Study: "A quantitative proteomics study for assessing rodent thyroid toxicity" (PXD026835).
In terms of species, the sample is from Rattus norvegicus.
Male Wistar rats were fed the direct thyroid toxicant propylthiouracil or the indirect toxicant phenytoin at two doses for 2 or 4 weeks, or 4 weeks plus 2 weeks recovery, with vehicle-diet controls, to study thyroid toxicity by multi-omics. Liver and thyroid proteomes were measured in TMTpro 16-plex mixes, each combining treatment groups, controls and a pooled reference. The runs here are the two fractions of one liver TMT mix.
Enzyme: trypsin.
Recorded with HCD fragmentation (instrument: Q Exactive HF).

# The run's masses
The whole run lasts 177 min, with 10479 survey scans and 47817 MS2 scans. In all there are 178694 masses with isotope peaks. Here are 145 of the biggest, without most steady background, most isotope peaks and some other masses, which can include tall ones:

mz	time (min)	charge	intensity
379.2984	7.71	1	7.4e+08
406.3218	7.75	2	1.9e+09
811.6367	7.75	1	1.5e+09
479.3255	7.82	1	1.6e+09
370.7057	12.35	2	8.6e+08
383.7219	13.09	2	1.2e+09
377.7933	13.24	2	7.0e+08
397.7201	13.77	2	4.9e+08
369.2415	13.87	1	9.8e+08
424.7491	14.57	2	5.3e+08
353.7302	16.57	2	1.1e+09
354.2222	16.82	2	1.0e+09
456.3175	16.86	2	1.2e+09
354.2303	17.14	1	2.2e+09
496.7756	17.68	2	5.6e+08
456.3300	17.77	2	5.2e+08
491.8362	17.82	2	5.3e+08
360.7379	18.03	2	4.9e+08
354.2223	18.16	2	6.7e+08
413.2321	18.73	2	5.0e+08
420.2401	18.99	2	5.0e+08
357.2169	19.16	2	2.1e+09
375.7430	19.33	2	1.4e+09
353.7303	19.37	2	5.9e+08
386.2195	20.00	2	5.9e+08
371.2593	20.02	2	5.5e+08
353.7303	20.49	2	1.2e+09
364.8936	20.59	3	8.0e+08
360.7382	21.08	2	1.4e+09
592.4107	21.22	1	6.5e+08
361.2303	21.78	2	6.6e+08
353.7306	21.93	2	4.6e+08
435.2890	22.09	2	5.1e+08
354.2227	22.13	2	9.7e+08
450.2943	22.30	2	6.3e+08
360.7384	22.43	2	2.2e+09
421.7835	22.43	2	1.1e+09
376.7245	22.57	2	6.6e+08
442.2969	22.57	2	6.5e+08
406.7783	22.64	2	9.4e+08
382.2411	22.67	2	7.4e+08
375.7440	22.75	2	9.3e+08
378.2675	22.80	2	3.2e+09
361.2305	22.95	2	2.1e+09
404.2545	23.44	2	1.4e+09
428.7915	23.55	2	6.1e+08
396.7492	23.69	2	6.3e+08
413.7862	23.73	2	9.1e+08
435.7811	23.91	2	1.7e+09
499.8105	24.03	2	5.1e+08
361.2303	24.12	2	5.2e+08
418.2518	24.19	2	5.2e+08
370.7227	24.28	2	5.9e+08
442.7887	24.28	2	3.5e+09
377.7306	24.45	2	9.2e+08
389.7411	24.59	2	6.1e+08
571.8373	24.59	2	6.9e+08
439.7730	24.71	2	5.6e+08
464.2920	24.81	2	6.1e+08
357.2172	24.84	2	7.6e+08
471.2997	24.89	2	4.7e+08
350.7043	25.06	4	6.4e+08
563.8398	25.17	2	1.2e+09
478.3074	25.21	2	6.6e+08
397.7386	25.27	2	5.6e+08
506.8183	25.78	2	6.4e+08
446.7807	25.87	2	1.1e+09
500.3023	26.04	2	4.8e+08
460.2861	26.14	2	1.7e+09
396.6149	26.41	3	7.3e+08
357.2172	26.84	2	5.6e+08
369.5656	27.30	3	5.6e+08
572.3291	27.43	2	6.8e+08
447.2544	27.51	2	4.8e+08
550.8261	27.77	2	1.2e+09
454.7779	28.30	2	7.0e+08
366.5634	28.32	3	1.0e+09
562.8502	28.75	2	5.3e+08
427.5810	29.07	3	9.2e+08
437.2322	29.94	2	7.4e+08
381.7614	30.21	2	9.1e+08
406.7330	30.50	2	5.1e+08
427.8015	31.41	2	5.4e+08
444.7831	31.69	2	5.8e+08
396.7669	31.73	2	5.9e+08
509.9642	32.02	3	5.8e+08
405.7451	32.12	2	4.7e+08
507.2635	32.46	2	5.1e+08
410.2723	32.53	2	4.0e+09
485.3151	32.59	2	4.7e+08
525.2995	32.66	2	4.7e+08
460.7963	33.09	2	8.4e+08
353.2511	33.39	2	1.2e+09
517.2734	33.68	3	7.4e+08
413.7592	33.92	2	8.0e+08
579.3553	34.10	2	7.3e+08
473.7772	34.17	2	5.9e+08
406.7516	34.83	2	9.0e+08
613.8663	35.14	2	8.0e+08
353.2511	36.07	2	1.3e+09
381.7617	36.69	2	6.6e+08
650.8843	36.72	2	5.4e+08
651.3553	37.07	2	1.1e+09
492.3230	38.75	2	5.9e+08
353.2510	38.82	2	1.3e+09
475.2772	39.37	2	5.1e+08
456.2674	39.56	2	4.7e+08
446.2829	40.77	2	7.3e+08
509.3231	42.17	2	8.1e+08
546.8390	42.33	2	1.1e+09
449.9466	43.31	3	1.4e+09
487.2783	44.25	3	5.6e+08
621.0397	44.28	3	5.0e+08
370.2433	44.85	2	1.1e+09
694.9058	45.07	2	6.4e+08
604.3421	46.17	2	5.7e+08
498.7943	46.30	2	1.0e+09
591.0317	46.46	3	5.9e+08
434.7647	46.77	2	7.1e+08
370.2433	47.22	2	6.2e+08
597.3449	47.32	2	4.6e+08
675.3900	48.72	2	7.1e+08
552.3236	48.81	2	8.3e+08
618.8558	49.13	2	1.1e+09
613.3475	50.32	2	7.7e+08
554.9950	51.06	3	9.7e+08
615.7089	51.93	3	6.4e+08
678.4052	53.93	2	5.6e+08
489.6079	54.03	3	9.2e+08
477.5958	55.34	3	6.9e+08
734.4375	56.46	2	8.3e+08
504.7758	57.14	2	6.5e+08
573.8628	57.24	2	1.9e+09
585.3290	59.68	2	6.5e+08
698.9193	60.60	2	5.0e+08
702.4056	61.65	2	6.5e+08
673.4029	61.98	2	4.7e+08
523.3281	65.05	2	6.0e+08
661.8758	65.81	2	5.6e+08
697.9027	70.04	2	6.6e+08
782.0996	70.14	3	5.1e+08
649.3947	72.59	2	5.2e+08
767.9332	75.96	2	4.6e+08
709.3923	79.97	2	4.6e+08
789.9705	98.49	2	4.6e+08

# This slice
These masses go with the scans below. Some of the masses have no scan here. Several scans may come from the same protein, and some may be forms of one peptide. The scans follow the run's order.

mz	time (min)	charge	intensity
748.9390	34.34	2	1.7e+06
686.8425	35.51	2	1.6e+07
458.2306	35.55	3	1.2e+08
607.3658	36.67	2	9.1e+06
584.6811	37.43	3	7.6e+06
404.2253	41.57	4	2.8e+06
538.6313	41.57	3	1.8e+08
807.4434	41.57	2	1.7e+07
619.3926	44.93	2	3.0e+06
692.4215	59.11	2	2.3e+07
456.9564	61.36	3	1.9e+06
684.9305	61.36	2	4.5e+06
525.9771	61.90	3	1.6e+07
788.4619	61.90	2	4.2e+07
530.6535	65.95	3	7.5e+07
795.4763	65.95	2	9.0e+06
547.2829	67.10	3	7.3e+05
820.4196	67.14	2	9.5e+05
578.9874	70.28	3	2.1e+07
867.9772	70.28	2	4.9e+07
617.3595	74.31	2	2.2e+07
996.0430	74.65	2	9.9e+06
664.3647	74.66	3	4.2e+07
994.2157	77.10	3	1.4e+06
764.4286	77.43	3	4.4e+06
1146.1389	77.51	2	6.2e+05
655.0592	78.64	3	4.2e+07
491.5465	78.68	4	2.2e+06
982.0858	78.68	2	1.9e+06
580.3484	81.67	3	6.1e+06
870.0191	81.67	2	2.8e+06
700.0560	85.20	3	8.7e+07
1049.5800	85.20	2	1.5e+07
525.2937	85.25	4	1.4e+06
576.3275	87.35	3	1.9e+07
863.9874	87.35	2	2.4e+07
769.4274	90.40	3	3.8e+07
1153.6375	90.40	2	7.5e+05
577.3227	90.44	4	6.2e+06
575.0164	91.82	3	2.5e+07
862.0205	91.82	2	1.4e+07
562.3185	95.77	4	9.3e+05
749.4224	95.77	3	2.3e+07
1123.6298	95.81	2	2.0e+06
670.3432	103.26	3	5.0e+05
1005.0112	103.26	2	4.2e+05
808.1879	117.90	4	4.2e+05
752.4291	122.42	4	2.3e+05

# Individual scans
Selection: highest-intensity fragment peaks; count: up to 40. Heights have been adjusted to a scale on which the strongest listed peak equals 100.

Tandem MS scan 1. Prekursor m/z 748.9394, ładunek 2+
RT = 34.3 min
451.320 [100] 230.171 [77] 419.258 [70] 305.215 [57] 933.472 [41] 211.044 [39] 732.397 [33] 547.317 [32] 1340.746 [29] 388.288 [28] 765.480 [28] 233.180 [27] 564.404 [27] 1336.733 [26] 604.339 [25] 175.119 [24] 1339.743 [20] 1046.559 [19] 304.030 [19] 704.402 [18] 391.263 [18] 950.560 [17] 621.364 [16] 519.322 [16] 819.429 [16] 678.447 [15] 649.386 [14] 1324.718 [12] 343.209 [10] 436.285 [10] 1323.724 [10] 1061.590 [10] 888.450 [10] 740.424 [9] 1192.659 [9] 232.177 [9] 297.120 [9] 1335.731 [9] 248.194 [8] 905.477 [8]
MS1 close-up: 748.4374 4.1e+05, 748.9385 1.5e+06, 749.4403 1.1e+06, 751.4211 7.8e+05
Peak annotations: 305.22 [tag ion] | 391.26 [a1] | 419.26 [b1] | 451.32 [y1] | 519.32 [a2] | 547.32 [b2] | 564.40 [y2] | 604.34 [b3] | 678.45 [y3] | 704.40 [a4] | 732.40 [b4] | 740.42 [p-NH3++] | 765.48 [y4] | 819.43 [b5] | 905.48 [a6] | 933.47 [b6] | 950.56 [y6] | 1046.56 [b7] | 1061.59 [y7-NH3]
Shortlist:
#1 [TMTpro]-NQGQSNLK[TMTpro] 0.99
Protein: Phosphoglucomutase 2 (Pgm2, F7FLB2)

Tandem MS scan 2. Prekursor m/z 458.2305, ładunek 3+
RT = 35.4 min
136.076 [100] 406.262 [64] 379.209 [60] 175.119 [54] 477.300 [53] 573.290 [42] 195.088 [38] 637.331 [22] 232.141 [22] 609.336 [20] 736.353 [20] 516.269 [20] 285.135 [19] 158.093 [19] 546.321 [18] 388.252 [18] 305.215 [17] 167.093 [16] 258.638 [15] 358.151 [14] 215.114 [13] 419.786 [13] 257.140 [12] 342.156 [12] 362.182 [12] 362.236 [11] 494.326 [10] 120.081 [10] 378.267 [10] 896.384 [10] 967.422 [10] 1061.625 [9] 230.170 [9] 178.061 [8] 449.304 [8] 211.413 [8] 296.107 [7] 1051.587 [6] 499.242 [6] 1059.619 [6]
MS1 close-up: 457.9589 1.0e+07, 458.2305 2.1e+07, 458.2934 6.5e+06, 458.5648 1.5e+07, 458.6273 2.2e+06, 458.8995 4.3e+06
Peak annotations: 120.08 [imm. F] | 136.08 [imm. Y] | 158.09 [y1-NH3] | 167.09 [int GH-CO] | 175.12 [y1] | 195.09 [int GH] | 215.11 [y2-NH3] | 232.14 [y2] | 257.14 [int HF-CO] | 258.64 [y4++] | 285.14 [int HF] | 305.22 [tag ion] | 342.16 [int GHF] | 358.15 [int YGH] | 362.18 [y3-NH3] | 378.27 [a1] | 379.21 [y3] | 406.26 [b1] | 449.30 [a2] | 477.30 [b2] | 499.24 [y4-NH3] | 516.27 [y4] | 573.29 [y5] | 609.34 [a3] | 637.33 [b3] | 736.35 [y6] | 896.38 [y7] | 967.42 [y8]
Shortlist:
#1 [TMTpro]-TAC[Carbamidomethyl]YGHFGR 0.99
Protein: S-adenosylmethionine synthase isoform type-1 (Mat1a, P13444)

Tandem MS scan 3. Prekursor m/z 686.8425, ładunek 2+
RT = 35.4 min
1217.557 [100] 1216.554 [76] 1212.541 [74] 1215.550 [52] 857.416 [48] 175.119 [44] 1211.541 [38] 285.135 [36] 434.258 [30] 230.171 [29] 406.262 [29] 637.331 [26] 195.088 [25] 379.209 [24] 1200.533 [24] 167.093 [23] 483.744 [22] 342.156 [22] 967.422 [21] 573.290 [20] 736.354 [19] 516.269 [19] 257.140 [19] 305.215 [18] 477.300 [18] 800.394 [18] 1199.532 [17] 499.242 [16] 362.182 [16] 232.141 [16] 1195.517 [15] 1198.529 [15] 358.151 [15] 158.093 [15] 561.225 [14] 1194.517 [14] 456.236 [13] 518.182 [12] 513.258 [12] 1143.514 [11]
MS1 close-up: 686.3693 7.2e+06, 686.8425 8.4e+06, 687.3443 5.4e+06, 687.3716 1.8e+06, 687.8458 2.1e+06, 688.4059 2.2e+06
Same neutral mass as scan 2, at another charge and at about the same time. Shared peaks include that scan's b3, y1, y2, y3, y4, y5, y6 and y8.
Peak annotations: 158.09 [y1-NH3] | 175.12 [y1] | 232.14 [y2] | 305.22 [tag ion] | 342.16 [int GHF] | 358.15 [int YGH] | 362.18 [y3-NH3] | 379.21 [y3] | 406.26 [b1] | 477.30 [b2] | 499.24 [y4-NH3] | 516.27 [y4] | 518.18 [int C[Carbamidomethyl]YGH] | 573.29 [y5] | 637.33 [b3] | 736.35 [y6] | 800.39 [b4] | 857.42 [b5] | 967.42 [y8]
Shortlist:
#1 [TMTpro]-TAC[Carbamidomethyl]YGHFGR 0.99
Protein: S-adenosylmethionine synthase isoform type-1 (Mat1a, P13444)

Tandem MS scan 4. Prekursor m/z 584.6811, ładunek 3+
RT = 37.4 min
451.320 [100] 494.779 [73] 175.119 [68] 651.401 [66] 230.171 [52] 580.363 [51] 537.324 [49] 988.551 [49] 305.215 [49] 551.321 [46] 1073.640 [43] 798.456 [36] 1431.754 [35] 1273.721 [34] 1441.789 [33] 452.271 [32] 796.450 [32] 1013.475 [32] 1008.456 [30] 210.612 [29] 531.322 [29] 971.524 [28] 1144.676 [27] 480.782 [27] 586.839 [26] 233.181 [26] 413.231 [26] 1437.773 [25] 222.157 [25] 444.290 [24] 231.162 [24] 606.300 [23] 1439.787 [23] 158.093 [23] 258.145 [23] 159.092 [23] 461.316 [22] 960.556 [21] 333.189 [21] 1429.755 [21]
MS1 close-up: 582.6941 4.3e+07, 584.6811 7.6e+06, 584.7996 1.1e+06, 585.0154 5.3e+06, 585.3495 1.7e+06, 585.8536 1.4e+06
Peak annotations: 231.16 [b1++] | 305.22 [tag ion] | 451.32 [y1] | 461.32 [b1] | 494.78 [b8++] | 531.32 [b2-NH3] | 551.32 [b9++] | 580.36 [y2] | 586.84 [b10++] | 651.40 [y3] | 960.56 [a8] | 971.52 [b8-NH3] | 988.55 [b8]
Shortlist:
#1 [TMTpro]-RSPGTGAGLAEK[TMTpro] 0.90
Protein: Gap junction beta-1 protein (Gjb1, P08033)

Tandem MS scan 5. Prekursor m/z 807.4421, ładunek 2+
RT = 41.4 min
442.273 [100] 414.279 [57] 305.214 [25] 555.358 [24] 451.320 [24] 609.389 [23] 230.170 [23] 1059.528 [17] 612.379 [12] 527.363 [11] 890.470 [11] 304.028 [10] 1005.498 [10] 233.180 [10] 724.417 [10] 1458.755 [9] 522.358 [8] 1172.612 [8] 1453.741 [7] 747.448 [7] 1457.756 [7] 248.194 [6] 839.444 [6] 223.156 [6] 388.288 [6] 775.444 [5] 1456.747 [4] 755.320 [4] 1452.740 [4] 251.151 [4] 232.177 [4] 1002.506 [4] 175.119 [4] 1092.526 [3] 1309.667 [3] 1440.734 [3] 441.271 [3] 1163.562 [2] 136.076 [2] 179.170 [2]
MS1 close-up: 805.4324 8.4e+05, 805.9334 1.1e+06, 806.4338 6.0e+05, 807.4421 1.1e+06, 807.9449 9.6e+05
Peak annotations: 136.08 [imm. Y] | 305.21 [tag ion] | 414.28 [a1] | 442.27 [b1] | 451.32 [y1] | 522.36 [y2] | 527.36 [a2] | 555.36 [b2] | 609.39 [y3] | 612.38 [b3] | 724.42 [y4] | 747.45 [a4] | 775.44 [b4] | 839.44 [y5] | 890.47 [b5] | 1002.51 [y6] | 1005.50 [b6] | 1059.53 [y7] | 1092.53 [b7] | 1163.56 [b8] | 1172.61 [y8]
Shortlist:
#1 [TMTpro]-HIGYDDSAK[TMTpro] 0.99
Protein: S-adenosylmethionine synthase isoform type-1 (Mat1a, P13444)

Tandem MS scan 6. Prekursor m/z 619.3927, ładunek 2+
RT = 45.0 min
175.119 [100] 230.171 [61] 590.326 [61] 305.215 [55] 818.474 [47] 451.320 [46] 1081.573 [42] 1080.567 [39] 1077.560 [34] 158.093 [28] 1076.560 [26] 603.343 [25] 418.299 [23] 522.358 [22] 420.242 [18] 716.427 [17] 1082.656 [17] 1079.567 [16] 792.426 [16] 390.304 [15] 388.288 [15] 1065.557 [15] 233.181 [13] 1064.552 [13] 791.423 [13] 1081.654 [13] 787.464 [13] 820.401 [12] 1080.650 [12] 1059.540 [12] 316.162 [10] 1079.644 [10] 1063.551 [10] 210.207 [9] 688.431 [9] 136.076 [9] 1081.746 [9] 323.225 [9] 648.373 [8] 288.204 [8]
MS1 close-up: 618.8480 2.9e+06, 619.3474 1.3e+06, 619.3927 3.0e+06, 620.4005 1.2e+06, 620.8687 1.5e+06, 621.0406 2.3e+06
Peak annotations: 305.22 [tag ion] | 390.30 [a1] | 418.30 [b1] | 451.32 [y1] | 522.36 [y2] | 688.43 [y4-H2O] | 716.43 [b5] | 787.46 [b6]
Shortlist:
#1 [TMTpro]-LGGSPAK[TMTpro] 0.20
#2 [TMTpro]-PGSGIAK[TMTpro] 0.10
Protein: Arylsulfatase G (Arsg, A0A8I5ZQZ9), if the peptide is right

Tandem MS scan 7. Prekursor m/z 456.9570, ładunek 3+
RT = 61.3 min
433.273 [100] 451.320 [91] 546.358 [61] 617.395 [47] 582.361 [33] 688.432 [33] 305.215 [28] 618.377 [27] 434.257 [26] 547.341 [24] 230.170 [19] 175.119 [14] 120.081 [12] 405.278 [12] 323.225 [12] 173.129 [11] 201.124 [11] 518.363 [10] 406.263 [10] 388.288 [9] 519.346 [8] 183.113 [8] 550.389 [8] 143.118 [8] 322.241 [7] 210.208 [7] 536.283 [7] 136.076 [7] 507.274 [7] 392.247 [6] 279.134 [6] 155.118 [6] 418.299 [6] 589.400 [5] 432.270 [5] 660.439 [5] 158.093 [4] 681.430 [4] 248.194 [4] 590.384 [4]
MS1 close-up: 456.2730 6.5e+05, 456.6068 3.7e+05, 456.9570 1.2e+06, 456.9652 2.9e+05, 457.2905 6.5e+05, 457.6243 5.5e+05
Peak annotations: 305.22 [tag ion] | 405.28 [a1] | 433.27 [b1] | 451.32 [y1] | 518.36 [a2] | 546.36 [b2] | 582.36 [y2] | 589.40 [a3] | 617.40 [b3] | 660.44 [a4] | 681.43 [y3] | 688.43 [b4]
Shortlist:
#1 [TMTpro]-QIAAVMK[TMTpro] 0.99
Protein: Aspartate aminotransferase, cytoplasmic (Got1, P13221)

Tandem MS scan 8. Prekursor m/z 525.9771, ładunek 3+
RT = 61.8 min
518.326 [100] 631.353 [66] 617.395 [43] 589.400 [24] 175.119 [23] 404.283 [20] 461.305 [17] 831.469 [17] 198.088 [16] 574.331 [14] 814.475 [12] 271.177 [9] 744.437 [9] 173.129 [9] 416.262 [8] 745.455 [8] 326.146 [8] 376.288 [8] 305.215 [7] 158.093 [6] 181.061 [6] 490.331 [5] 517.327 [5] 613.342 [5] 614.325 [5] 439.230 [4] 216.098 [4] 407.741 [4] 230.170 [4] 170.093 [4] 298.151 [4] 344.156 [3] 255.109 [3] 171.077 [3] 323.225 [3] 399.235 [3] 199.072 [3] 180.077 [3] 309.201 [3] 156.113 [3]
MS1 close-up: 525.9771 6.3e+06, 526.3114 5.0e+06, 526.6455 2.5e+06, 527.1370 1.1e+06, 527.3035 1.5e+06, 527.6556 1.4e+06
Peak annotations: 158.09 [y1-NH3] | 175.12 [y1] | 198.09 [int QS-H2O] | 216.10 [int QS] | 271.18 [y2-NH3] | 305.22 [tag ion] | 376.29 [a1] | 399.24 [y4-NH3] | 404.28 [b1] | 416.26 [y4] | 461.31 [b2] | 490.33 [a3] | 518.33 [b3] | 574.33 [y6] | 589.40 [a4] | 613.34 [y7-H2O] | 614.33 [y7-NH3] | 617.40 [b4] | 631.35 [y7] | 744.44 [y8] | 745.46 [b5] | 814.48 [b6-H2O] | 831.47 [y9]
Shortlist:
#1 [TMTpro]-VGGVQSLGGTGALR 0.99
Protein: Aspartate aminotransferase, cytoplasmic (Got1, P13221)

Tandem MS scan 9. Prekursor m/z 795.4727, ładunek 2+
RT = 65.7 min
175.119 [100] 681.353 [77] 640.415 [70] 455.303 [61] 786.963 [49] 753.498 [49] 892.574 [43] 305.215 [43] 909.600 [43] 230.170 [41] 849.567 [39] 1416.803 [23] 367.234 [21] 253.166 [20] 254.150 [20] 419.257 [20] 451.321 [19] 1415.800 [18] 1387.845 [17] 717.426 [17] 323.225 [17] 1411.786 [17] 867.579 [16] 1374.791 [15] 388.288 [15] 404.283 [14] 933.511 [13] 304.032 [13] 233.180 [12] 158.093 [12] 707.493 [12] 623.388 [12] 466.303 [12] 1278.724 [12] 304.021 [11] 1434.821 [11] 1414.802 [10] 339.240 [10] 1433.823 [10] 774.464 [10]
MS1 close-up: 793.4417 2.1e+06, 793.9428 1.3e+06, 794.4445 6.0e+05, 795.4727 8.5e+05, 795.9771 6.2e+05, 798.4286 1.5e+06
Peak annotations: 158.09 [y1-NH3] | 175.12 [y1] | 254.15 [int PGV] | 305.22 [tag ion] | 367.23 [int PGVI] | 419.26 [b1] | 455.30 [y8++] | 466.30 [int PGVIV] | 623.39 [y6-NH3] | 640.42 [y6] | 681.35 [b3] | 786.96 [p-NH3++] | 892.57 [y8-NH3] | 909.60 [y8] | 933.51 [b5-NH3]
Shortlist:
#1 [TMTpro]-NFDLRPGVIVR 0.90
Protein: S-adenosylmethionine synthase isoform type-1 (Mat1a, P13444) (or a close relative)

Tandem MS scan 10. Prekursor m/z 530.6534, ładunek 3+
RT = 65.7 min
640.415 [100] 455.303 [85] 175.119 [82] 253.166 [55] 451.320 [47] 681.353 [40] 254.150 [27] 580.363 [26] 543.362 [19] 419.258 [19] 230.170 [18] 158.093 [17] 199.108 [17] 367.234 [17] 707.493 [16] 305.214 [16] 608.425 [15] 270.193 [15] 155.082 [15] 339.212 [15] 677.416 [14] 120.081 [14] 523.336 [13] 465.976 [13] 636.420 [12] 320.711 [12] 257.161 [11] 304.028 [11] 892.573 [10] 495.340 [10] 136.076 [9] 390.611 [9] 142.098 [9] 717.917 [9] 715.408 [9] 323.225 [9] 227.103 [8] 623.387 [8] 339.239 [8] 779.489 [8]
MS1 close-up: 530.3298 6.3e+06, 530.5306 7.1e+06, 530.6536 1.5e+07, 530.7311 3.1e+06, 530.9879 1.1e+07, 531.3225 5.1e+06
The same neutral mass as scan 9, in a different charge state and at about the same time. Recurring here: scan 9's b1, b3, y1, y6 and y8++.
Peak annotations: 120.08 [imm. F] | 155.08 [int PG] | 158.09 [y1-NH3] | 175.12 [y1] | 254.15 [int PGV] | 257.16 [y2-NH3] | 270.19 [int LR] | 305.21 [tag ion] | 320.71 [y6++] | 367.23 [int PGVI] | 419.26 [b1] | 455.30 [y8++] | 543.36 [y5] | 623.39 [y6-NH3] | 640.42 [y6] | 681.35 [b3] | 779.49 [y7-NH3] | 892.57 [y8-NH3]
Shortlist:
#1 [TMTpro]-NFDLRPGVIVR 0.99
Protein: S-adenosylmethionine synthase isoform type-1 (Mat1a, P13444) (or a close relative)

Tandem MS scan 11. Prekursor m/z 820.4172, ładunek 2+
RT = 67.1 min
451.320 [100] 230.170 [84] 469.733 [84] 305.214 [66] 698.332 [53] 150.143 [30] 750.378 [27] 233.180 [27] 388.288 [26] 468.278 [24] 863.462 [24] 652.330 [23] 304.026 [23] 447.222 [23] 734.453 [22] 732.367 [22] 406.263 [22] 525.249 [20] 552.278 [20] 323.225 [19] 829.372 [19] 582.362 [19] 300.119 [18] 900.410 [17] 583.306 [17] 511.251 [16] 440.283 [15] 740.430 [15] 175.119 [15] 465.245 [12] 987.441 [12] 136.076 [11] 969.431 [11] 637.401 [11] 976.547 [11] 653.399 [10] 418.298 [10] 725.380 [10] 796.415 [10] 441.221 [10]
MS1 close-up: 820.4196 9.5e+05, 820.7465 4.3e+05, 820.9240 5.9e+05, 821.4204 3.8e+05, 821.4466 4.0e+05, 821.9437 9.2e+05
Peak annotations: 136.08 [imm. Y] | 305.21 [tag ion] | 440.28 [a1] | 451.32 [y1] | 468.28 [b1] | 582.36 [y2] | 583.31 [b2] | 653.40 [y3] | 698.33 [b3] | 740.43 [y4] | 829.37 [b4] | 900.41 [b5] | 969.43 [b6-H2O] | 987.44 [b6]
Shortlist:
#1 [TMTpro]-YDDMASAMK[TMTpro] 0.99
Protein: 14-3-3 protein eta (Ywhah, P68511)

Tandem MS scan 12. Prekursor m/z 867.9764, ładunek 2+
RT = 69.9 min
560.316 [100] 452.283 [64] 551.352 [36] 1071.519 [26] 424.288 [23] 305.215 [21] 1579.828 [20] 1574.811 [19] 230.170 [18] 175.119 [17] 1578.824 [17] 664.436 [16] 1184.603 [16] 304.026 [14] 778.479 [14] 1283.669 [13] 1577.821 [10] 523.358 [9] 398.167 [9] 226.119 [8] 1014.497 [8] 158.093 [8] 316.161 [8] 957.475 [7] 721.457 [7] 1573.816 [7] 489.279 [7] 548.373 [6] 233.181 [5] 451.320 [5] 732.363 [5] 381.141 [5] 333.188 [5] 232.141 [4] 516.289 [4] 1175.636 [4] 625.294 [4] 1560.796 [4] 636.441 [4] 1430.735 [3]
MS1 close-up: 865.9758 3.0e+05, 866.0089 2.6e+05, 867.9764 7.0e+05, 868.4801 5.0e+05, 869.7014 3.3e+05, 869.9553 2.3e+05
Peak annotations: 158.09 [y1-NH3] | 175.12 [y1] | 226.12 [int PQ] | 232.14 [y2] | 305.22 [tag ion] | 316.16 [y3-NH3] | 333.19 [y3] | 398.17 [int PQGD] | 424.29 [a1] | 452.28 [b1] | 489.28 [y5] | 523.36 [a2] | 551.35 [b2] | 560.32 [y6] | 636.44 [a3] | 664.44 [b3] | 721.46 [b4] | 732.36 [y8] | 778.48 [b5] | 957.48 [y10] | 1014.50 [y11] | 1071.52 [y12] | 1175.64 [b9] | 1184.60 [y13] | 1283.67 [y14]
Shortlist:
#1 [TMTpro]-FVIGGPQGDAGVTGR 0.99
Protein: S-adenosylmethionine synthase isoform type-1 (Mat1a, P13444)

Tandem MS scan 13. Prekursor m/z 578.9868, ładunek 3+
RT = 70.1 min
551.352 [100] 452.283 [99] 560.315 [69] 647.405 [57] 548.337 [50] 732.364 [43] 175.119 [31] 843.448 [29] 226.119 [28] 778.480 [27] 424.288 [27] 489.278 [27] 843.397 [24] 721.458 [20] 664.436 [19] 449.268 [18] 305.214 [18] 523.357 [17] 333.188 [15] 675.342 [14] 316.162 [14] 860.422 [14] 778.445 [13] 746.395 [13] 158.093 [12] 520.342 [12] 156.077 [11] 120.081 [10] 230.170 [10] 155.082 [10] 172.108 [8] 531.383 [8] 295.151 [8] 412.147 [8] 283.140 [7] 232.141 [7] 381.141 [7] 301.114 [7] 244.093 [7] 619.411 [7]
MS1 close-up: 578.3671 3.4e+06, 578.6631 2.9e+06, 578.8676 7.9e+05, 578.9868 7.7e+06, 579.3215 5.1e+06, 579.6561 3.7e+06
Same neutral mass as scan 12, at another charge and at about the same time. Shared peaks include scan 12's b4, b5, y1, y2, y3, y5, y6 and y8.
Peak annotations: 120.08 [imm. F] | 155.08 [int GP] | 158.09 [y1-NH3] | 175.12 [y1] | 226.12 [int PQ] | 232.14 [y2] | 244.09 [int GDA] | 283.14 [int GPQ] | 301.11 [int QGD] | 305.21 [tag ion] | 316.16 [y3-NH3] | 333.19 [y3] | 424.29 [a1] | 452.28 [b1] | 489.28 [y5] | 523.36 [a2] | 551.35 [b2] | 560.32 [y6] | 664.44 [b3] | 675.34 [y7] | 721.46 [b4] | 732.36 [y8] | 778.48 [b5] | 843.40 [y9-NH3] | 860.42 [y9]
Shortlist:
#1 [TMTpro]-FVIGGPQGDAGVTGR 0.99
Protein: S-adenosylmethionine synthase isoform type-1 (Mat1a, P13444)

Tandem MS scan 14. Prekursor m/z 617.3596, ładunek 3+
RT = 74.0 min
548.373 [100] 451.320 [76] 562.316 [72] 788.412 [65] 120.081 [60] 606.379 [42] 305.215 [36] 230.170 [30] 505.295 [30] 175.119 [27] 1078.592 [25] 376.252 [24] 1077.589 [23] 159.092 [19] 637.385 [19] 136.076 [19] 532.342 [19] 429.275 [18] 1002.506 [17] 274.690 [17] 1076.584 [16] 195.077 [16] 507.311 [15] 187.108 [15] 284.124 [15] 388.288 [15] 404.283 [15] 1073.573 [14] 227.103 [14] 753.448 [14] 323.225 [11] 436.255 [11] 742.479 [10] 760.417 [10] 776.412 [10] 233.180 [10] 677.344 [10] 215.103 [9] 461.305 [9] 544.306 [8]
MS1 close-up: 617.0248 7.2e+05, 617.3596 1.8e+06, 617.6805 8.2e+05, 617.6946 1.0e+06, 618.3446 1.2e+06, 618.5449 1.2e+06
Peak annotations: 187.11 [int VS] | 215.10 [int VD] | 227.10 [int PE] | 274.69 [y2++] | 284.12 [int EGP] | 305.22 [tag ion] | 376.25 [b1] | 451.32 [y1] | 505.30 [b2] | 544.31 [b3-H2O] | 548.37 [y2] | 562.32 [b3] | 760.42 [a5] | 788.41 [b5] | 1002.51 [b7]
Shortlist:
#1 [TMTpro]-AEGPEVDVSLPK[TMTpro] with an M+1 precursor 0.99
Protein: AHNAK nucleoprotein (Ahnak, A0ABK0LFP9)

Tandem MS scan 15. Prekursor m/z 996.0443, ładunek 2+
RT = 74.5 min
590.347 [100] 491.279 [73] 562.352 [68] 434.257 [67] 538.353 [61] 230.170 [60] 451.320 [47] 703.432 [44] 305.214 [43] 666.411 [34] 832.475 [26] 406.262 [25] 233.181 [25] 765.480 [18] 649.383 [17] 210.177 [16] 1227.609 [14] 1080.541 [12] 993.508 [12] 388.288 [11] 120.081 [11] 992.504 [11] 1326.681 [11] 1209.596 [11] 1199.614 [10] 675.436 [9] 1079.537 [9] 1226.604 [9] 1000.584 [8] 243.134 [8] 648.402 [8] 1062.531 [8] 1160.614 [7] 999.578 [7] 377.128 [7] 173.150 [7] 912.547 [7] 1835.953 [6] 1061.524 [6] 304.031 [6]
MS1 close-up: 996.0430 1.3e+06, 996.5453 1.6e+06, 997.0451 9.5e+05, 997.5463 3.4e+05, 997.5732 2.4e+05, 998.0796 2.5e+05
Peak annotations: 120.08 [imm. F] | 243.13 [int IE] | 305.21 [tag ion] | 406.26 [a1] | 434.26 [b1] | 451.32 [y1] | 491.28 [b2] | 538.35 [y2] | 562.35 [a3] | 590.35 [b3] | 648.40 [y3-H2O] | 649.38 [y3-NH3] | 666.41 [y3] | 675.44 [a4] | 703.43 [b4] | 765.48 [y4] | 832.48 [b5] | 912.55 [y5] | 992.50 [b6] | 993.51 [b6 isotope] | 999.58 [y6] | 1000.58 [y6 isotope] | 1061.52 [b7-H2O] | 1062.53 [b7-H2O isotope] | 1079.54 [b7] | 1226.60 [b8]
Shortlist:
#1 [TMTpro]-EGVIEC[Carbamidomethyl]SFVQSK[TMTpro] 0.99
Protein: Malate dehydrogenase, mitochondrial (Mdh2, P04636)

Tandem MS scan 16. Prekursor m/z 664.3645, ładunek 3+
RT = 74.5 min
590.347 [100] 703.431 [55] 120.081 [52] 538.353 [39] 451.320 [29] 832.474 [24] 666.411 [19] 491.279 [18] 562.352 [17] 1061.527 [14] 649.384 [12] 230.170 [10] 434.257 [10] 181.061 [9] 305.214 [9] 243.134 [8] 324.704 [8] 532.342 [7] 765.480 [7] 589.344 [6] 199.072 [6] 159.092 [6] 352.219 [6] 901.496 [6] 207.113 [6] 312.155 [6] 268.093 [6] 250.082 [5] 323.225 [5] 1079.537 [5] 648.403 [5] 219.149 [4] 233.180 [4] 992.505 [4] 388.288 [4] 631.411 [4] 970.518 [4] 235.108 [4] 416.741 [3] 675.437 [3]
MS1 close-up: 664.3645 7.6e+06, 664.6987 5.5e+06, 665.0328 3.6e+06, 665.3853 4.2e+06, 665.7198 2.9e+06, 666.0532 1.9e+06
Same neutral mass as scan 15, in a different charge state and at about the same time. Recurring here: that scan's b4, b5, b6, b7, y1, y2, y3 and y4.
Peak annotations: 120.08 [imm. F] | 207.11 [int SF-CO] | 235.11 [int SF] | 243.13 [int IE] | 305.21 [tag ion] | 324.70 [y3-H2O++] | 434.26 [b1] | 451.32 [y1] | 491.28 [b2] | 538.35 [y2] | 562.35 [a3] | 590.35 [b3] | 648.40 [y3-H2O] | 649.38 [y3-NH3] | 666.41 [y3] | 675.44 [a4] | 703.43 [b4] | 765.48 [y4] | 832.47 [b5] | 992.51 [b6] | 1061.53 [b7-H2O] | 1079.54 [b7]
Shortlist:
#1 [TMTpro]-EGVIEC[Carbamidomethyl]SFVQSK[TMTpro] 0.99
Protein: Malate dehydrogenase, mitochondrial (Mdh2, P04636)

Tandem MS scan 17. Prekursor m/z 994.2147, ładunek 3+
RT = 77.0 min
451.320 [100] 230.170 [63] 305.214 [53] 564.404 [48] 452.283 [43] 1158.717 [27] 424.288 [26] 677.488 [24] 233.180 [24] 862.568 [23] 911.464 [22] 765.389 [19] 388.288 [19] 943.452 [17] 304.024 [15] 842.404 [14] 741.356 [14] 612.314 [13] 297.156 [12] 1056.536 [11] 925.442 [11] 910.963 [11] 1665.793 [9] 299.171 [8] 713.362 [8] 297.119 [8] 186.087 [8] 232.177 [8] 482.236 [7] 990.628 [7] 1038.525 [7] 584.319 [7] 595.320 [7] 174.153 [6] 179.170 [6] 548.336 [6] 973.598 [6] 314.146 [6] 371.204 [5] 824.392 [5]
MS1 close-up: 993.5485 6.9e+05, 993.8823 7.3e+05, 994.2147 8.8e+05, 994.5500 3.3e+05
Peak annotations: no ion series assigned
Shortlist: none found

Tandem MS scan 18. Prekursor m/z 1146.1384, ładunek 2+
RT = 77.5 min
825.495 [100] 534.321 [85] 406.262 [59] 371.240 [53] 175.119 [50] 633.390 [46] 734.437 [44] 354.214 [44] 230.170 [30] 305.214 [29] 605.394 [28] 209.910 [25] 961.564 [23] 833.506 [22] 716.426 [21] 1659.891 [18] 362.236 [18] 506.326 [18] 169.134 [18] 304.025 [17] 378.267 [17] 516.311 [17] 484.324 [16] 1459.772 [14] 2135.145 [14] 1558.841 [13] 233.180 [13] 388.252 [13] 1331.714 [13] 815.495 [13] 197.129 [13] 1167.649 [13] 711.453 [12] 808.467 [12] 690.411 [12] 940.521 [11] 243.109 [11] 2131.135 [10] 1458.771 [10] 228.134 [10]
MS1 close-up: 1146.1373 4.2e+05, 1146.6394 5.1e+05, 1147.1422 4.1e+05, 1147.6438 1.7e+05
Peak annotations: 169.13 [int PV-CO] | 175.12 [y1] | 197.13 [int PV] | 228.13 [int QV] | 243.11 [int NGA] | 305.21 [tag ion] | 354.21 [y3-NH3] | 371.24 [y3] | 378.27 [a1] | 406.26 [b1] | 484.32 [y4] | 506.33 [a2] | 516.31 [b2-H2O] | 534.32 [b2] | 605.39 [a3] | 633.39 [b3] | 711.45 [y7] | 716.43 [b4-H2O] | 734.44 [b4] | 808.47 [y8-NH3] | 815.50 [b5-H2O] | 825.50 [y8] | 833.51 [b5] | 940.52 [y9] | 961.56 [b6] | 1167.65 [y11] | 1458.77 [y13] | 1459.77 [y13 isotope]
Shortlist:
#1 [TMTpro]-TQVTVQYVQDNGAVIPVR 0.99
Protein: S-adenosylmethionine synthase isoform type-1 (Mat1a, P13444)

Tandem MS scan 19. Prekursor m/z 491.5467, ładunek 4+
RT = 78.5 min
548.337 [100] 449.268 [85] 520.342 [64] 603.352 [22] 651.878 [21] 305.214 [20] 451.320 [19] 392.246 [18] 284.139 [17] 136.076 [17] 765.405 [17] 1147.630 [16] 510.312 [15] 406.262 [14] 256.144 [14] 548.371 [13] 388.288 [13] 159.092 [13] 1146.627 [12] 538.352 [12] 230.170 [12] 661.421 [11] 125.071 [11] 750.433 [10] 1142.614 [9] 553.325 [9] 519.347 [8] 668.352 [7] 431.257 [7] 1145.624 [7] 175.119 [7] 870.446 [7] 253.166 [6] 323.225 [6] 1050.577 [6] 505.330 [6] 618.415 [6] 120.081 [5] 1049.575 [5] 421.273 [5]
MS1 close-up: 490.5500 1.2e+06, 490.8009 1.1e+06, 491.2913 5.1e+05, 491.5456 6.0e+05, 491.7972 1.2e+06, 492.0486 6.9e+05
Peak annotations: 159.09 [imm. W] | 256.14 [int PW-CO] | 284.14 [int PW] | 305.21 [tag ion] | 392.25 [b1] | 421.27 [a2] | 431.26 [b2-H2O] | 449.27 [b2] | 451.32 [y1] | 510.31 [y6++] | 520.34 [a3] | 538.35 [y2] | 548.34 [b3] | 553.33 [int PWLR] | 603.35 [y7++] | 651.88 [y8++] | 661.42 [b4] | 750.43 [y4] | 765.41 [int PWLRPD]
Shortlist:
#1 [TMTpro]-SGVLPWLRPDSK[TMTpro] 0.99
Protein: S-adenosylmethionine synthase isoform type-1 (Mat1a, P13444)

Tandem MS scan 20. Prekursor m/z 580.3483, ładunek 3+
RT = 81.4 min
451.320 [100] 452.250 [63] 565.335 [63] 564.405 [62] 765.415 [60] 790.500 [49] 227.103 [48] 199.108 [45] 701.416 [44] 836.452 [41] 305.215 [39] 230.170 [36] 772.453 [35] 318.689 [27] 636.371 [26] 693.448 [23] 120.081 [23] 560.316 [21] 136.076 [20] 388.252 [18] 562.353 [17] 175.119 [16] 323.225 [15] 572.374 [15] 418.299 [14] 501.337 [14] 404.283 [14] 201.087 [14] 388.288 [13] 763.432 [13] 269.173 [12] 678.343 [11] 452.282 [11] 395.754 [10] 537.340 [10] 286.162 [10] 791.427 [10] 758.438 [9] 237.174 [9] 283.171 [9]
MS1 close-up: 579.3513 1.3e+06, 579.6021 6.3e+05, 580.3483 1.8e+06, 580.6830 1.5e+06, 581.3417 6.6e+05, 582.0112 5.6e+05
Peak annotations: 199.11 [int PE-CO] | 201.09 [int AE] | 227.10 [int PE] | 305.22 [tag ion] | 395.75 [y4++] | 451.32 [y1] | 452.25 [b1] | 501.34 [b2-CH4SO] | 537.34 [a2] | 564.41 [y2] | 565.34 [b2] | 572.37 [b3-CH4SO] | 636.37 [b3] | 693.45 [y3] | 701.42 [b4-CH4SO] | 765.42 [b4] | 772.45 [b5-CH4SO] | 790.50 [y4] | 836.45 [b5]
Shortlist:
#1 [TMTpro]-M[Oxidation]IAEAIPELK[TMTpro] 0.99
Protein: Malate dehydrogenase, mitochondrial (Mdh2, P04636)

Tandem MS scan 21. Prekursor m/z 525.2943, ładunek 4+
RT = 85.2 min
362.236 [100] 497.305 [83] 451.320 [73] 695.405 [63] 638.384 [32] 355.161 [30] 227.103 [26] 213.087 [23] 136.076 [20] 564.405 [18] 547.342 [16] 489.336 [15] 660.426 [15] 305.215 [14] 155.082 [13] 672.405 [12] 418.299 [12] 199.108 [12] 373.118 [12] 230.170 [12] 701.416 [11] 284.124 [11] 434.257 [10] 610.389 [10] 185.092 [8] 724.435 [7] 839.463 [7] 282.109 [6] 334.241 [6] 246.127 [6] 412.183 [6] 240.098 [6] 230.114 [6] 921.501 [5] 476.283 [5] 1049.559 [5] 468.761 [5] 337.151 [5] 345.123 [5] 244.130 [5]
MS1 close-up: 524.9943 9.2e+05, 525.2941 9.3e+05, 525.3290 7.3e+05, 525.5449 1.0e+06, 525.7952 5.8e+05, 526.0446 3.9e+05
Peak annotations: 136.08 [imm. Y] | 155.08 [int GP] | 185.09 [int PD-CO] | 199.11 [int PE-CO] | 213.09 [int PD] | 227.10 [int PE] | 284.12 [int GPE] | 305.22 [tag ion] | 334.24 [a1] | 337.15 [int PEQ-H2O] | 355.16 [int PEQ] | 362.24 [b1] | 373.12 [int PDC[Carbamidomethyl]] | 412.18 [int GPEQ] | 451.32 [y1] | 468.76 [y5++] | 497.31 [a2] | 564.41 [y2] | 610.39 [a3] | 638.38 [b3] | 695.41 [b4] | 724.44 [y3] | 839.46 [y4] | 921.50 [b6] | 1049.56 [b7]
Shortlist:
#1 [TMTpro]-GYLGPEQLPDC[Carbamidomethyl]LK[TMTpro] 0.99
Protein: Malate dehydrogenase, mitochondrial (Mdh2, P04636)

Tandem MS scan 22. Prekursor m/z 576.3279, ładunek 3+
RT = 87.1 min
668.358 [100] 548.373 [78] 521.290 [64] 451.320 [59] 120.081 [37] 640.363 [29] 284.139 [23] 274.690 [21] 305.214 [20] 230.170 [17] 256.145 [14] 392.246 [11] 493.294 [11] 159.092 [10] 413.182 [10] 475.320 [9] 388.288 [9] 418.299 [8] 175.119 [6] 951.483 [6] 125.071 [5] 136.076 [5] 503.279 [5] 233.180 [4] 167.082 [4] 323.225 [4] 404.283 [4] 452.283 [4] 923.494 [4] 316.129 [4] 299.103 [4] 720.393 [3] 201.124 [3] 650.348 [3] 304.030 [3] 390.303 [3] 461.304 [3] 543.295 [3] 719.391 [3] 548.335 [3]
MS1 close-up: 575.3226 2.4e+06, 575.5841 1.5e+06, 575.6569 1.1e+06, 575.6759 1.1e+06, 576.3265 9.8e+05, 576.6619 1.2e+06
Peak annotations: 120.08 [imm. F] | 159.09 [imm. W] | 256.15 [int PW-CO] | 274.69 [y2++] | 284.14 [int PW] | 305.21 [tag ion] | 316.13 [int WE] | 392.25 [b1] | 413.18 [int PWE] | 451.32 [y1] | 493.29 [a2] | 503.28 [b2-H2O] | 521.29 [b2] | 548.37 [y2] | 640.36 [a3] | 650.35 [b3-H2O] | 668.36 [b3] | 923.49 [a5] | 951.48 [b5]
Shortlist:
#1 [TMTpro]-SEFPWEVPK[TMTpro] 0.99
Protein: S-adenosylmethionine synthase isoform type-1 (Mat1a, P13444)

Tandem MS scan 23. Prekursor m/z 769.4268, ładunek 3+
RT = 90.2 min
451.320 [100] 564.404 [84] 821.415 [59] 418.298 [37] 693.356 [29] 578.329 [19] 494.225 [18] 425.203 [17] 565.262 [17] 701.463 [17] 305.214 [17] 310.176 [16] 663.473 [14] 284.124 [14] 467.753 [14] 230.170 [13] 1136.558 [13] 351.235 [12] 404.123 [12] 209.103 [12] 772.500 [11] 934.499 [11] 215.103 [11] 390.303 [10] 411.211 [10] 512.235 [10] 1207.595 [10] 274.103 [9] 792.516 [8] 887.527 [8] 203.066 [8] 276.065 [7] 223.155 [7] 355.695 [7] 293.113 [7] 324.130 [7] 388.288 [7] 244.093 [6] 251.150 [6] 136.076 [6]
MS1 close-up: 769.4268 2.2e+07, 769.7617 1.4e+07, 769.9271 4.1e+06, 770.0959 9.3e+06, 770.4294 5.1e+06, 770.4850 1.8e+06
Peak annotations: 203.07 [int SD] | 209.10 [int AH] | 223.16 [int HL-CO] | 244.09 [int DQ] | 251.15 [int HL] | 274.10 [int SDA] | 276.07 [int C[Carbamidomethyl]D] | 305.21 [tag ion] | 324.13 [int DAH] | 351.24 [y3++] | 390.30 [a1] | 404.12 [int C[Carbamidomethyl]DQ] | 418.30 [b1] | 451.32 [y1] | 564.40 [y2] | 578.33 [b2] | 693.36 [b3] | 701.46 [y3] | 772.50 [y4] | 821.42 [b4] | 887.53 [y5] | 934.50 [b5] | 1136.56 [b7] | 1207.60 [b8]
Shortlist:
#1 [TMTpro]-IC[Carbamidomethyl]DQISDAVLDAHLK[TMTpro] 0.99
Protein: S-adenosylmethionine synthase isoform type-1 (Mat1a, P13444)

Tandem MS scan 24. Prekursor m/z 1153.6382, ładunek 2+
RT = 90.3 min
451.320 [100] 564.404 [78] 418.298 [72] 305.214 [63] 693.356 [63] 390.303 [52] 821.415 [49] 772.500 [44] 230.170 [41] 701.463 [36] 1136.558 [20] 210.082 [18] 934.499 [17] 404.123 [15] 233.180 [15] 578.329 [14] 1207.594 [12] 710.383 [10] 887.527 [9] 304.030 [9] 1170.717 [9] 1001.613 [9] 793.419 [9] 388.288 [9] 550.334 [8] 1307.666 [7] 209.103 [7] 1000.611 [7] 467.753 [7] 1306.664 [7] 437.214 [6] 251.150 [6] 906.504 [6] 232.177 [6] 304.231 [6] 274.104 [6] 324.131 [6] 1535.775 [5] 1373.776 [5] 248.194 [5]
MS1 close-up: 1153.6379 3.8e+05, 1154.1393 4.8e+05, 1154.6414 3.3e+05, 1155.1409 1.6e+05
Same neutral mass as scan 23, at another charge and at about the same time. Recurring here: that scan's b5, b7, b8, y1, y2, y3, y4 and y5.
Peak annotations: 209.10 [int AH] | 251.15 [int HL] | 274.10 [int SDA] | 305.21 [tag ion] | 324.13 [int DAH] | 390.30 [a1] | 404.12 [int C[Carbamidomethyl]DQ] | 418.30 [b1] | 437.21 [int LDAH] | 451.32 [y1] | 564.40 [y2] | 578.33 [b2] | 693.36 [b3] | 701.46 [y3] | 772.50 [y4] | 793.42 [a4] | 821.42 [b4] | 887.53 [y5] | 906.50 [a5] | 934.50 [b5] | 1000.61 [y6] | 1136.56 [b7] | 1170.72 [y8] | 1207.59 [b8] | 1306.66 [b9] | 1307.67 [b9 isotope]
Shortlist:
#1 [TMTpro]-IC[Carbamidomethyl]DQISDAVLDAHLK[TMTpro] 0.99
Protein: S-adenosylmethionine synthase isoform type-1 (Mat1a, P13444)

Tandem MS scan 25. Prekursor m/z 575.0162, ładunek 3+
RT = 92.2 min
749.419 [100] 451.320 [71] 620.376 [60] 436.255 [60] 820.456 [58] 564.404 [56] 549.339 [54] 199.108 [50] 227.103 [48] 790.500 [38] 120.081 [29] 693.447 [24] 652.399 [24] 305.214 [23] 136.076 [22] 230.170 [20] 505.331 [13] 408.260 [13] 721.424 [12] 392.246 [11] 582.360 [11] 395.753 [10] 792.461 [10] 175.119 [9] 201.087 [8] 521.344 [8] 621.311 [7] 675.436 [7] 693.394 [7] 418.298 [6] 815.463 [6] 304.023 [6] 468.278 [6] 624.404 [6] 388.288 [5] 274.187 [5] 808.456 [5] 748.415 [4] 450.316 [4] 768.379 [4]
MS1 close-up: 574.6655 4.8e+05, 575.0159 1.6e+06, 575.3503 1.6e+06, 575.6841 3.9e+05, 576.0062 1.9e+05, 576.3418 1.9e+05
Against scan 20, this peptide measures about 16.00 Da lighter. The peaks in common include scan 20's y1, y2, y3, y4 and y4++. Moved by the same mass: scan 20's b1 to 436.26, b2 to 549.34, b3 to 620.38, b4 to 749.42, b5 to 820.46.
Peak annotations: 199.11 [int PE-CO] | 201.09 [int AE] | 227.10 [int PE] | 305.21 [tag ion] | 395.75 [y4++] | 408.26 [a1] | 436.26 [b1] | 451.32 [y1] | 521.34 [a2] | 549.34 [b2] | 564.40 [y2] | 620.38 [b3] | 675.44 [y3-H2O] | 693.45 [y3] | 721.42 [a4] | 749.42 [b4] | 790.50 [y4] | 792.46 [a5] | 820.46 [b5]
Shortlist:
#1 [TMTpro]-MIAEAIPELK[TMTpro] 0.99
Protein: Malate dehydrogenase, mitochondrial (Mdh2, P04636)

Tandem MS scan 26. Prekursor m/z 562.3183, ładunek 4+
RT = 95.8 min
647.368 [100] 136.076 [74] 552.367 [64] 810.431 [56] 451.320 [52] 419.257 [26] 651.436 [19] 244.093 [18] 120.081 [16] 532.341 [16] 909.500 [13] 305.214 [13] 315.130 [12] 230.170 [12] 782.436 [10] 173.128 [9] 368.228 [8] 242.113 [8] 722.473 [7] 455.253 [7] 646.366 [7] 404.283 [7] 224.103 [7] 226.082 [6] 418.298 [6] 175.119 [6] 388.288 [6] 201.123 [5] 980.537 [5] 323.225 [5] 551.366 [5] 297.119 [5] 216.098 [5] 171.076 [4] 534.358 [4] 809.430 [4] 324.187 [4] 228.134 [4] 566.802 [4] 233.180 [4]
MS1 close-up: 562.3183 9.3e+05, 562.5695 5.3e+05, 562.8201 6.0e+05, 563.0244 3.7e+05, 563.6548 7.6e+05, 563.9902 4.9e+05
Peak annotations: 136.08 [imm. Y] | 173.13 [int SI-CO] | 201.12 [int SI] | 216.10 [int NE-CO] | 226.08 [int NE-H2O] | 228.13 [int IN] | 244.09 [int NE] | 297.12 [int NEA-H2O] | 305.21 [tag ion] | 315.13 [int NEA] | 419.26 [b1] | 451.32 [y1] | 532.34 [b2] | 534.36 [y2-H2O] | 552.37 [y2] | 647.37 [b3] | 651.44 [y3] | 722.47 [y4] | 782.44 [a4] | 810.43 [b4] | 909.50 [b5] | 980.54 [b6]
Shortlist:
#1 [TMTpro]-NLDYVATSINEAVTK[TMTpro] 0.99
Protein: Aspartate aminotransferase, cytoplasmic (Got1, P13221)

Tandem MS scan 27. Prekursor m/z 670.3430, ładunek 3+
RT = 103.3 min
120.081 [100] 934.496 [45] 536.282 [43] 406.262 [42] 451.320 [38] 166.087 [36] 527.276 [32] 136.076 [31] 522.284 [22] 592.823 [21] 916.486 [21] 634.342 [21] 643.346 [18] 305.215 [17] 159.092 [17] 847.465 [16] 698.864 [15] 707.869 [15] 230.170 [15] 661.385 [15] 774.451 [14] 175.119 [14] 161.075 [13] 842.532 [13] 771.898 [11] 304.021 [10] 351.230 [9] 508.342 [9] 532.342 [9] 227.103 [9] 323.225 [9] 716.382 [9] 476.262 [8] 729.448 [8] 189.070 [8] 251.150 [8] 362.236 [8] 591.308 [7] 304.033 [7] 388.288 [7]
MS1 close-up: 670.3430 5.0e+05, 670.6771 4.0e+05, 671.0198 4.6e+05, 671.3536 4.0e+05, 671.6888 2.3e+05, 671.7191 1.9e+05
Peak annotations: 120.08 [imm. F] | 159.09 [imm. W] | 161.08 [int GM-CO] | 166.09 [y1] | 189.07 [int GM] | 251.15 [int HI] | 305.22 [tag ion] | 406.26 [b1] | 527.28 [b7-H2O++] | 532.34 [a3] | 536.28 [b7++] | 592.82 [b8++] | 634.34 [b9-H2O++] | 643.35 [b9++] | 661.39 [b4] | 698.86 [b10-H2O++] | 707.87 [b10++] | 771.90 [b11++] | 847.47 [b5] | 916.49 [b6-H2O] | 934.50 [b6]
Shortlist:
#1 [TMTpro]-TPGTWSHITEQIGMF 0.99
Protein: Aspartate aminotransferase, cytoplasmic (Got1, P13221)

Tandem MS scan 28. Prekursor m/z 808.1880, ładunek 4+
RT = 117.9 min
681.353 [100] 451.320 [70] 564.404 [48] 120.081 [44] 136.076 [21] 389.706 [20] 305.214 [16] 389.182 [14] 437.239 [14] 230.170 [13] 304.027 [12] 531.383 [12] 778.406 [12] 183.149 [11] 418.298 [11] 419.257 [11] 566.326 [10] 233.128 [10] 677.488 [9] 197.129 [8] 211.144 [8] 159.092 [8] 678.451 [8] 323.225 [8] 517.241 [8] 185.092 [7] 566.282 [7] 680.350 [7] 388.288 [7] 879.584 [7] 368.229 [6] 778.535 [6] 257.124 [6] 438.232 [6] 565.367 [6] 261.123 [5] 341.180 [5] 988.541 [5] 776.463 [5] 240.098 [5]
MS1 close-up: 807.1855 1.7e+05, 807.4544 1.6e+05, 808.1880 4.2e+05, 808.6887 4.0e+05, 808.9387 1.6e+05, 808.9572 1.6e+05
Peak annotations: 120.08 [imm. F] | 136.08 [imm. Y] | 183.15 [int PI-CO] | 211.14 [int PI] | 233.13 [int PY-CO] | 257.12 [int QQ] | 261.12 [int PY] | 305.21 [tag ion] | 389.18 [int PYQ] | 419.26 [b1] | 437.24 [int PPIE] | 451.32 [y1] | 517.24 [int PYQQ] | 564.40 [y2] | 566.28 [int PPIEE] | 566.33 [b2] | 677.49 [y3] | 681.35 [b3] | 778.41 [b4] | 778.54 [y4] | 879.58 [y5] | 988.54 [b6]
Shortlist:
#1 [TMTpro]-NFDPPIEEFNDPYQQLVTTLIK[TMTpro] 0.90
Protein: Prenylcysteine oxidase 1 (Pcyox1, Q99ML5)

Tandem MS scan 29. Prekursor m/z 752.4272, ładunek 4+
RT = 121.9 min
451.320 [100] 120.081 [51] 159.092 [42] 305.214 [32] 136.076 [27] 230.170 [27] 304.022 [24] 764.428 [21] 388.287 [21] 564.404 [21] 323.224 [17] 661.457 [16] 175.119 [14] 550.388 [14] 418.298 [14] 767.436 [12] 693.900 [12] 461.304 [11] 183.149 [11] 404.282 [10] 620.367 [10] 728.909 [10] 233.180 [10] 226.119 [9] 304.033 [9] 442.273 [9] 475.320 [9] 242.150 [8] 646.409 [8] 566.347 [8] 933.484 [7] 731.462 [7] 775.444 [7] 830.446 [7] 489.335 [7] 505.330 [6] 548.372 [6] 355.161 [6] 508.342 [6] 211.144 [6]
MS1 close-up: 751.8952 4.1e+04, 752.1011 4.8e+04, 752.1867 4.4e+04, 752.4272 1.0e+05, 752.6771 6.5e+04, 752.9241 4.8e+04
Peak annotations: no ion series assigned
Shortlist: no peptide assigned

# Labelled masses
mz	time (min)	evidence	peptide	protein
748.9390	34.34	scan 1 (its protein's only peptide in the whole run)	[TMTpro]-NQGQSNLK[TMTpro]	Pgm2 (rests on one peptide)
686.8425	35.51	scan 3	[TMTpro]-TAC[Carbamidomethyl]YGHFGR	Mat1a
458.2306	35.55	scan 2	[TMTpro]-TAC[Carbamidomethyl]YGHFGR	Mat1a
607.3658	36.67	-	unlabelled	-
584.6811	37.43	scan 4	[TMTpro]-RSPGTGAGLAEK[TMTpro]	Gjb1
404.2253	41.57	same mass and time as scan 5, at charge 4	[TMTpro]-HIGYDDSAK[TMTpro]	Mat1a
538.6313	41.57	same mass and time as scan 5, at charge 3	[TMTpro]-HIGYDDSAK[TMTpro]	Mat1a
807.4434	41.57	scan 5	[TMTpro]-HIGYDDSAK[TMTpro]	Mat1a
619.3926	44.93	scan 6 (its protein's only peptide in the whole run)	[TMTpro]-LGGSPAK[TMTpro] (only a guess)	Arsg, if the peptide is right (rests on one peptide)
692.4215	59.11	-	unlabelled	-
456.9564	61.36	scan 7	[TMTpro]-QIAAVMK[TMTpro]	Got1
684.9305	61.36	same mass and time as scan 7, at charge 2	[TMTpro]-QIAAVMK[TMTpro]	Got1
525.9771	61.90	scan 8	[TMTpro]-VGGVQSLGGTGALR	Got1
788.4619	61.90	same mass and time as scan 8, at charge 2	[TMTpro]-VGGVQSLGGTGALR	Got1
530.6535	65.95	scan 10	[TMTpro]-NFDLRPGVIVR	Mat1a (or a close relative)
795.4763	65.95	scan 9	[TMTpro]-NFDLRPGVIVR	Mat1a (or a close relative)
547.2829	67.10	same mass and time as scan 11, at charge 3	[TMTpro]-YDDMASAMK[TMTpro]	Ywhah
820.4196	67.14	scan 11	[TMTpro]-YDDMASAMK[TMTpro]	Ywhah
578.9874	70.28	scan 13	[TMTpro]-FVIGGPQGDAGVTGR	Mat1a
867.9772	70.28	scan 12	[TMTpro]-FVIGGPQGDAGVTGR	Mat1a
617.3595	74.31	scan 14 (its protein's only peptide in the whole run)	[TMTpro]-AEGPEVDVSLPK[TMTpro] with an M+1 precursor	Ahnak (rests on one peptide)
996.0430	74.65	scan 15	[TMTpro]-EGVIEC[Carbamidomethyl]SFVQSK[TMTpro]	Mdh2
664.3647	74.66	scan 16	[TMTpro]-EGVIEC[Carbamidomethyl]SFVQSK[TMTpro]	Mdh2
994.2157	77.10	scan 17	unlabelled	-
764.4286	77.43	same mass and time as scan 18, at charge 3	[TMTpro]-TQVTVQYVQDNGAVIPVR	Mat1a
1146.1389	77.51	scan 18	[TMTpro]-TQVTVQYVQDNGAVIPVR	Mat1a
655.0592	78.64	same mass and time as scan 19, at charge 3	[TMTpro]-SGVLPWLRPDSK[TMTpro]	Mat1a
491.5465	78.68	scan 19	[TMTpro]-SGVLPWLRPDSK[TMTpro]	Mat1a
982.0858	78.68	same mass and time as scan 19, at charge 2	[TMTpro]-SGVLPWLRPDSK[TMTpro]	Mat1a
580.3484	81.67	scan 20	[TMTpro]-M[Oxidation]IAEAIPELK[TMTpro]	Mdh2
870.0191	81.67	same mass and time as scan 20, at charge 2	[TMTpro]-M[Oxidation]IAEAIPELK[TMTpro]	Mdh2
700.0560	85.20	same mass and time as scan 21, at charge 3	[TMTpro]-GYLGPEQLPDC[Carbamidomethyl]LK[TMTpro]	Mdh2
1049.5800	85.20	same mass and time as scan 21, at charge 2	[TMTpro]-GYLGPEQLPDC[Carbamidomethyl]LK[TMTpro]	Mdh2
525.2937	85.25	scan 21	[TMTpro]-GYLGPEQLPDC[Carbamidomethyl]LK[TMTpro]	Mdh2
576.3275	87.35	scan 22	[TMTpro]-SEFPWEVPK[TMTpro]	Mat1a
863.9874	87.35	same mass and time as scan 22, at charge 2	[TMTpro]-SEFPWEVPK[TMTpro]	Mat1a
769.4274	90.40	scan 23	[TMTpro]-IC[Carbamidomethyl]DQISDAVLDAHLK[TMTpro]	Mat1a
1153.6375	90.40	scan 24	[TMTpro]-IC[Carbamidomethyl]DQISDAVLDAHLK[TMTpro]	Mat1a
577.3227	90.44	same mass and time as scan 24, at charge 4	[TMTpro]-IC[Carbamidomethyl]DQISDAVLDAHLK[TMTpro]	Mat1a
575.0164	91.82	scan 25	[TMTpro]-MIAEAIPELK[TMTpro]	Mdh2
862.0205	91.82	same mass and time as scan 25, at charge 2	[TMTpro]-MIAEAIPELK[TMTpro]	Mdh2
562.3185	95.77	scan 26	[TMTpro]-NLDYVATSINEAVTK[TMTpro]	Got1
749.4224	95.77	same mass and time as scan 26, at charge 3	[TMTpro]-NLDYVATSINEAVTK[TMTpro]	Got1
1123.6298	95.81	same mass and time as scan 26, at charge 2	[TMTpro]-NLDYVATSINEAVTK[TMTpro]	Got1
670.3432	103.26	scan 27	[TMTpro]-TPGTWSHITEQIGMF	Got1
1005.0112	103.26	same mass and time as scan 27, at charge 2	[TMTpro]-TPGTWSHITEQIGMF	Got1
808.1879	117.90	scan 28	[TMTpro]-NFDPPIEEFNDPYQQLVTTLIK[TMTpro]	Pcyox1
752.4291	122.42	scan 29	unlabelled	-

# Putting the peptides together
- Scans 2, 3, 5, 9, 10, 12, 13, 18, 19, 22, 23 and 24: 8 peptides of S-adenosylmethionine synthase isoform type-1 (Mat1a, P13444). These scans cover residues 34-48, 90-98, 171-200, 251-265, 354-364 and 376-393 of its 397 residues. 1 of the peptides could also come from a close relative.
- Scans 7, 8, 26 and 27: 4 peptides of Aspartate aminotransferase, cytoplasmic (Got1, P13221). These scans cover residues 101-114, 208-214, 347-361 and 397-411 of its 413 residues.
- Scans 15, 16, 20, 21 and 25: 3 peptides of Malate dehydrogenase, mitochondrial (Mdh2, P04636). These scans cover residues 79-91, 270-281 and 315-324 of its 338 residues.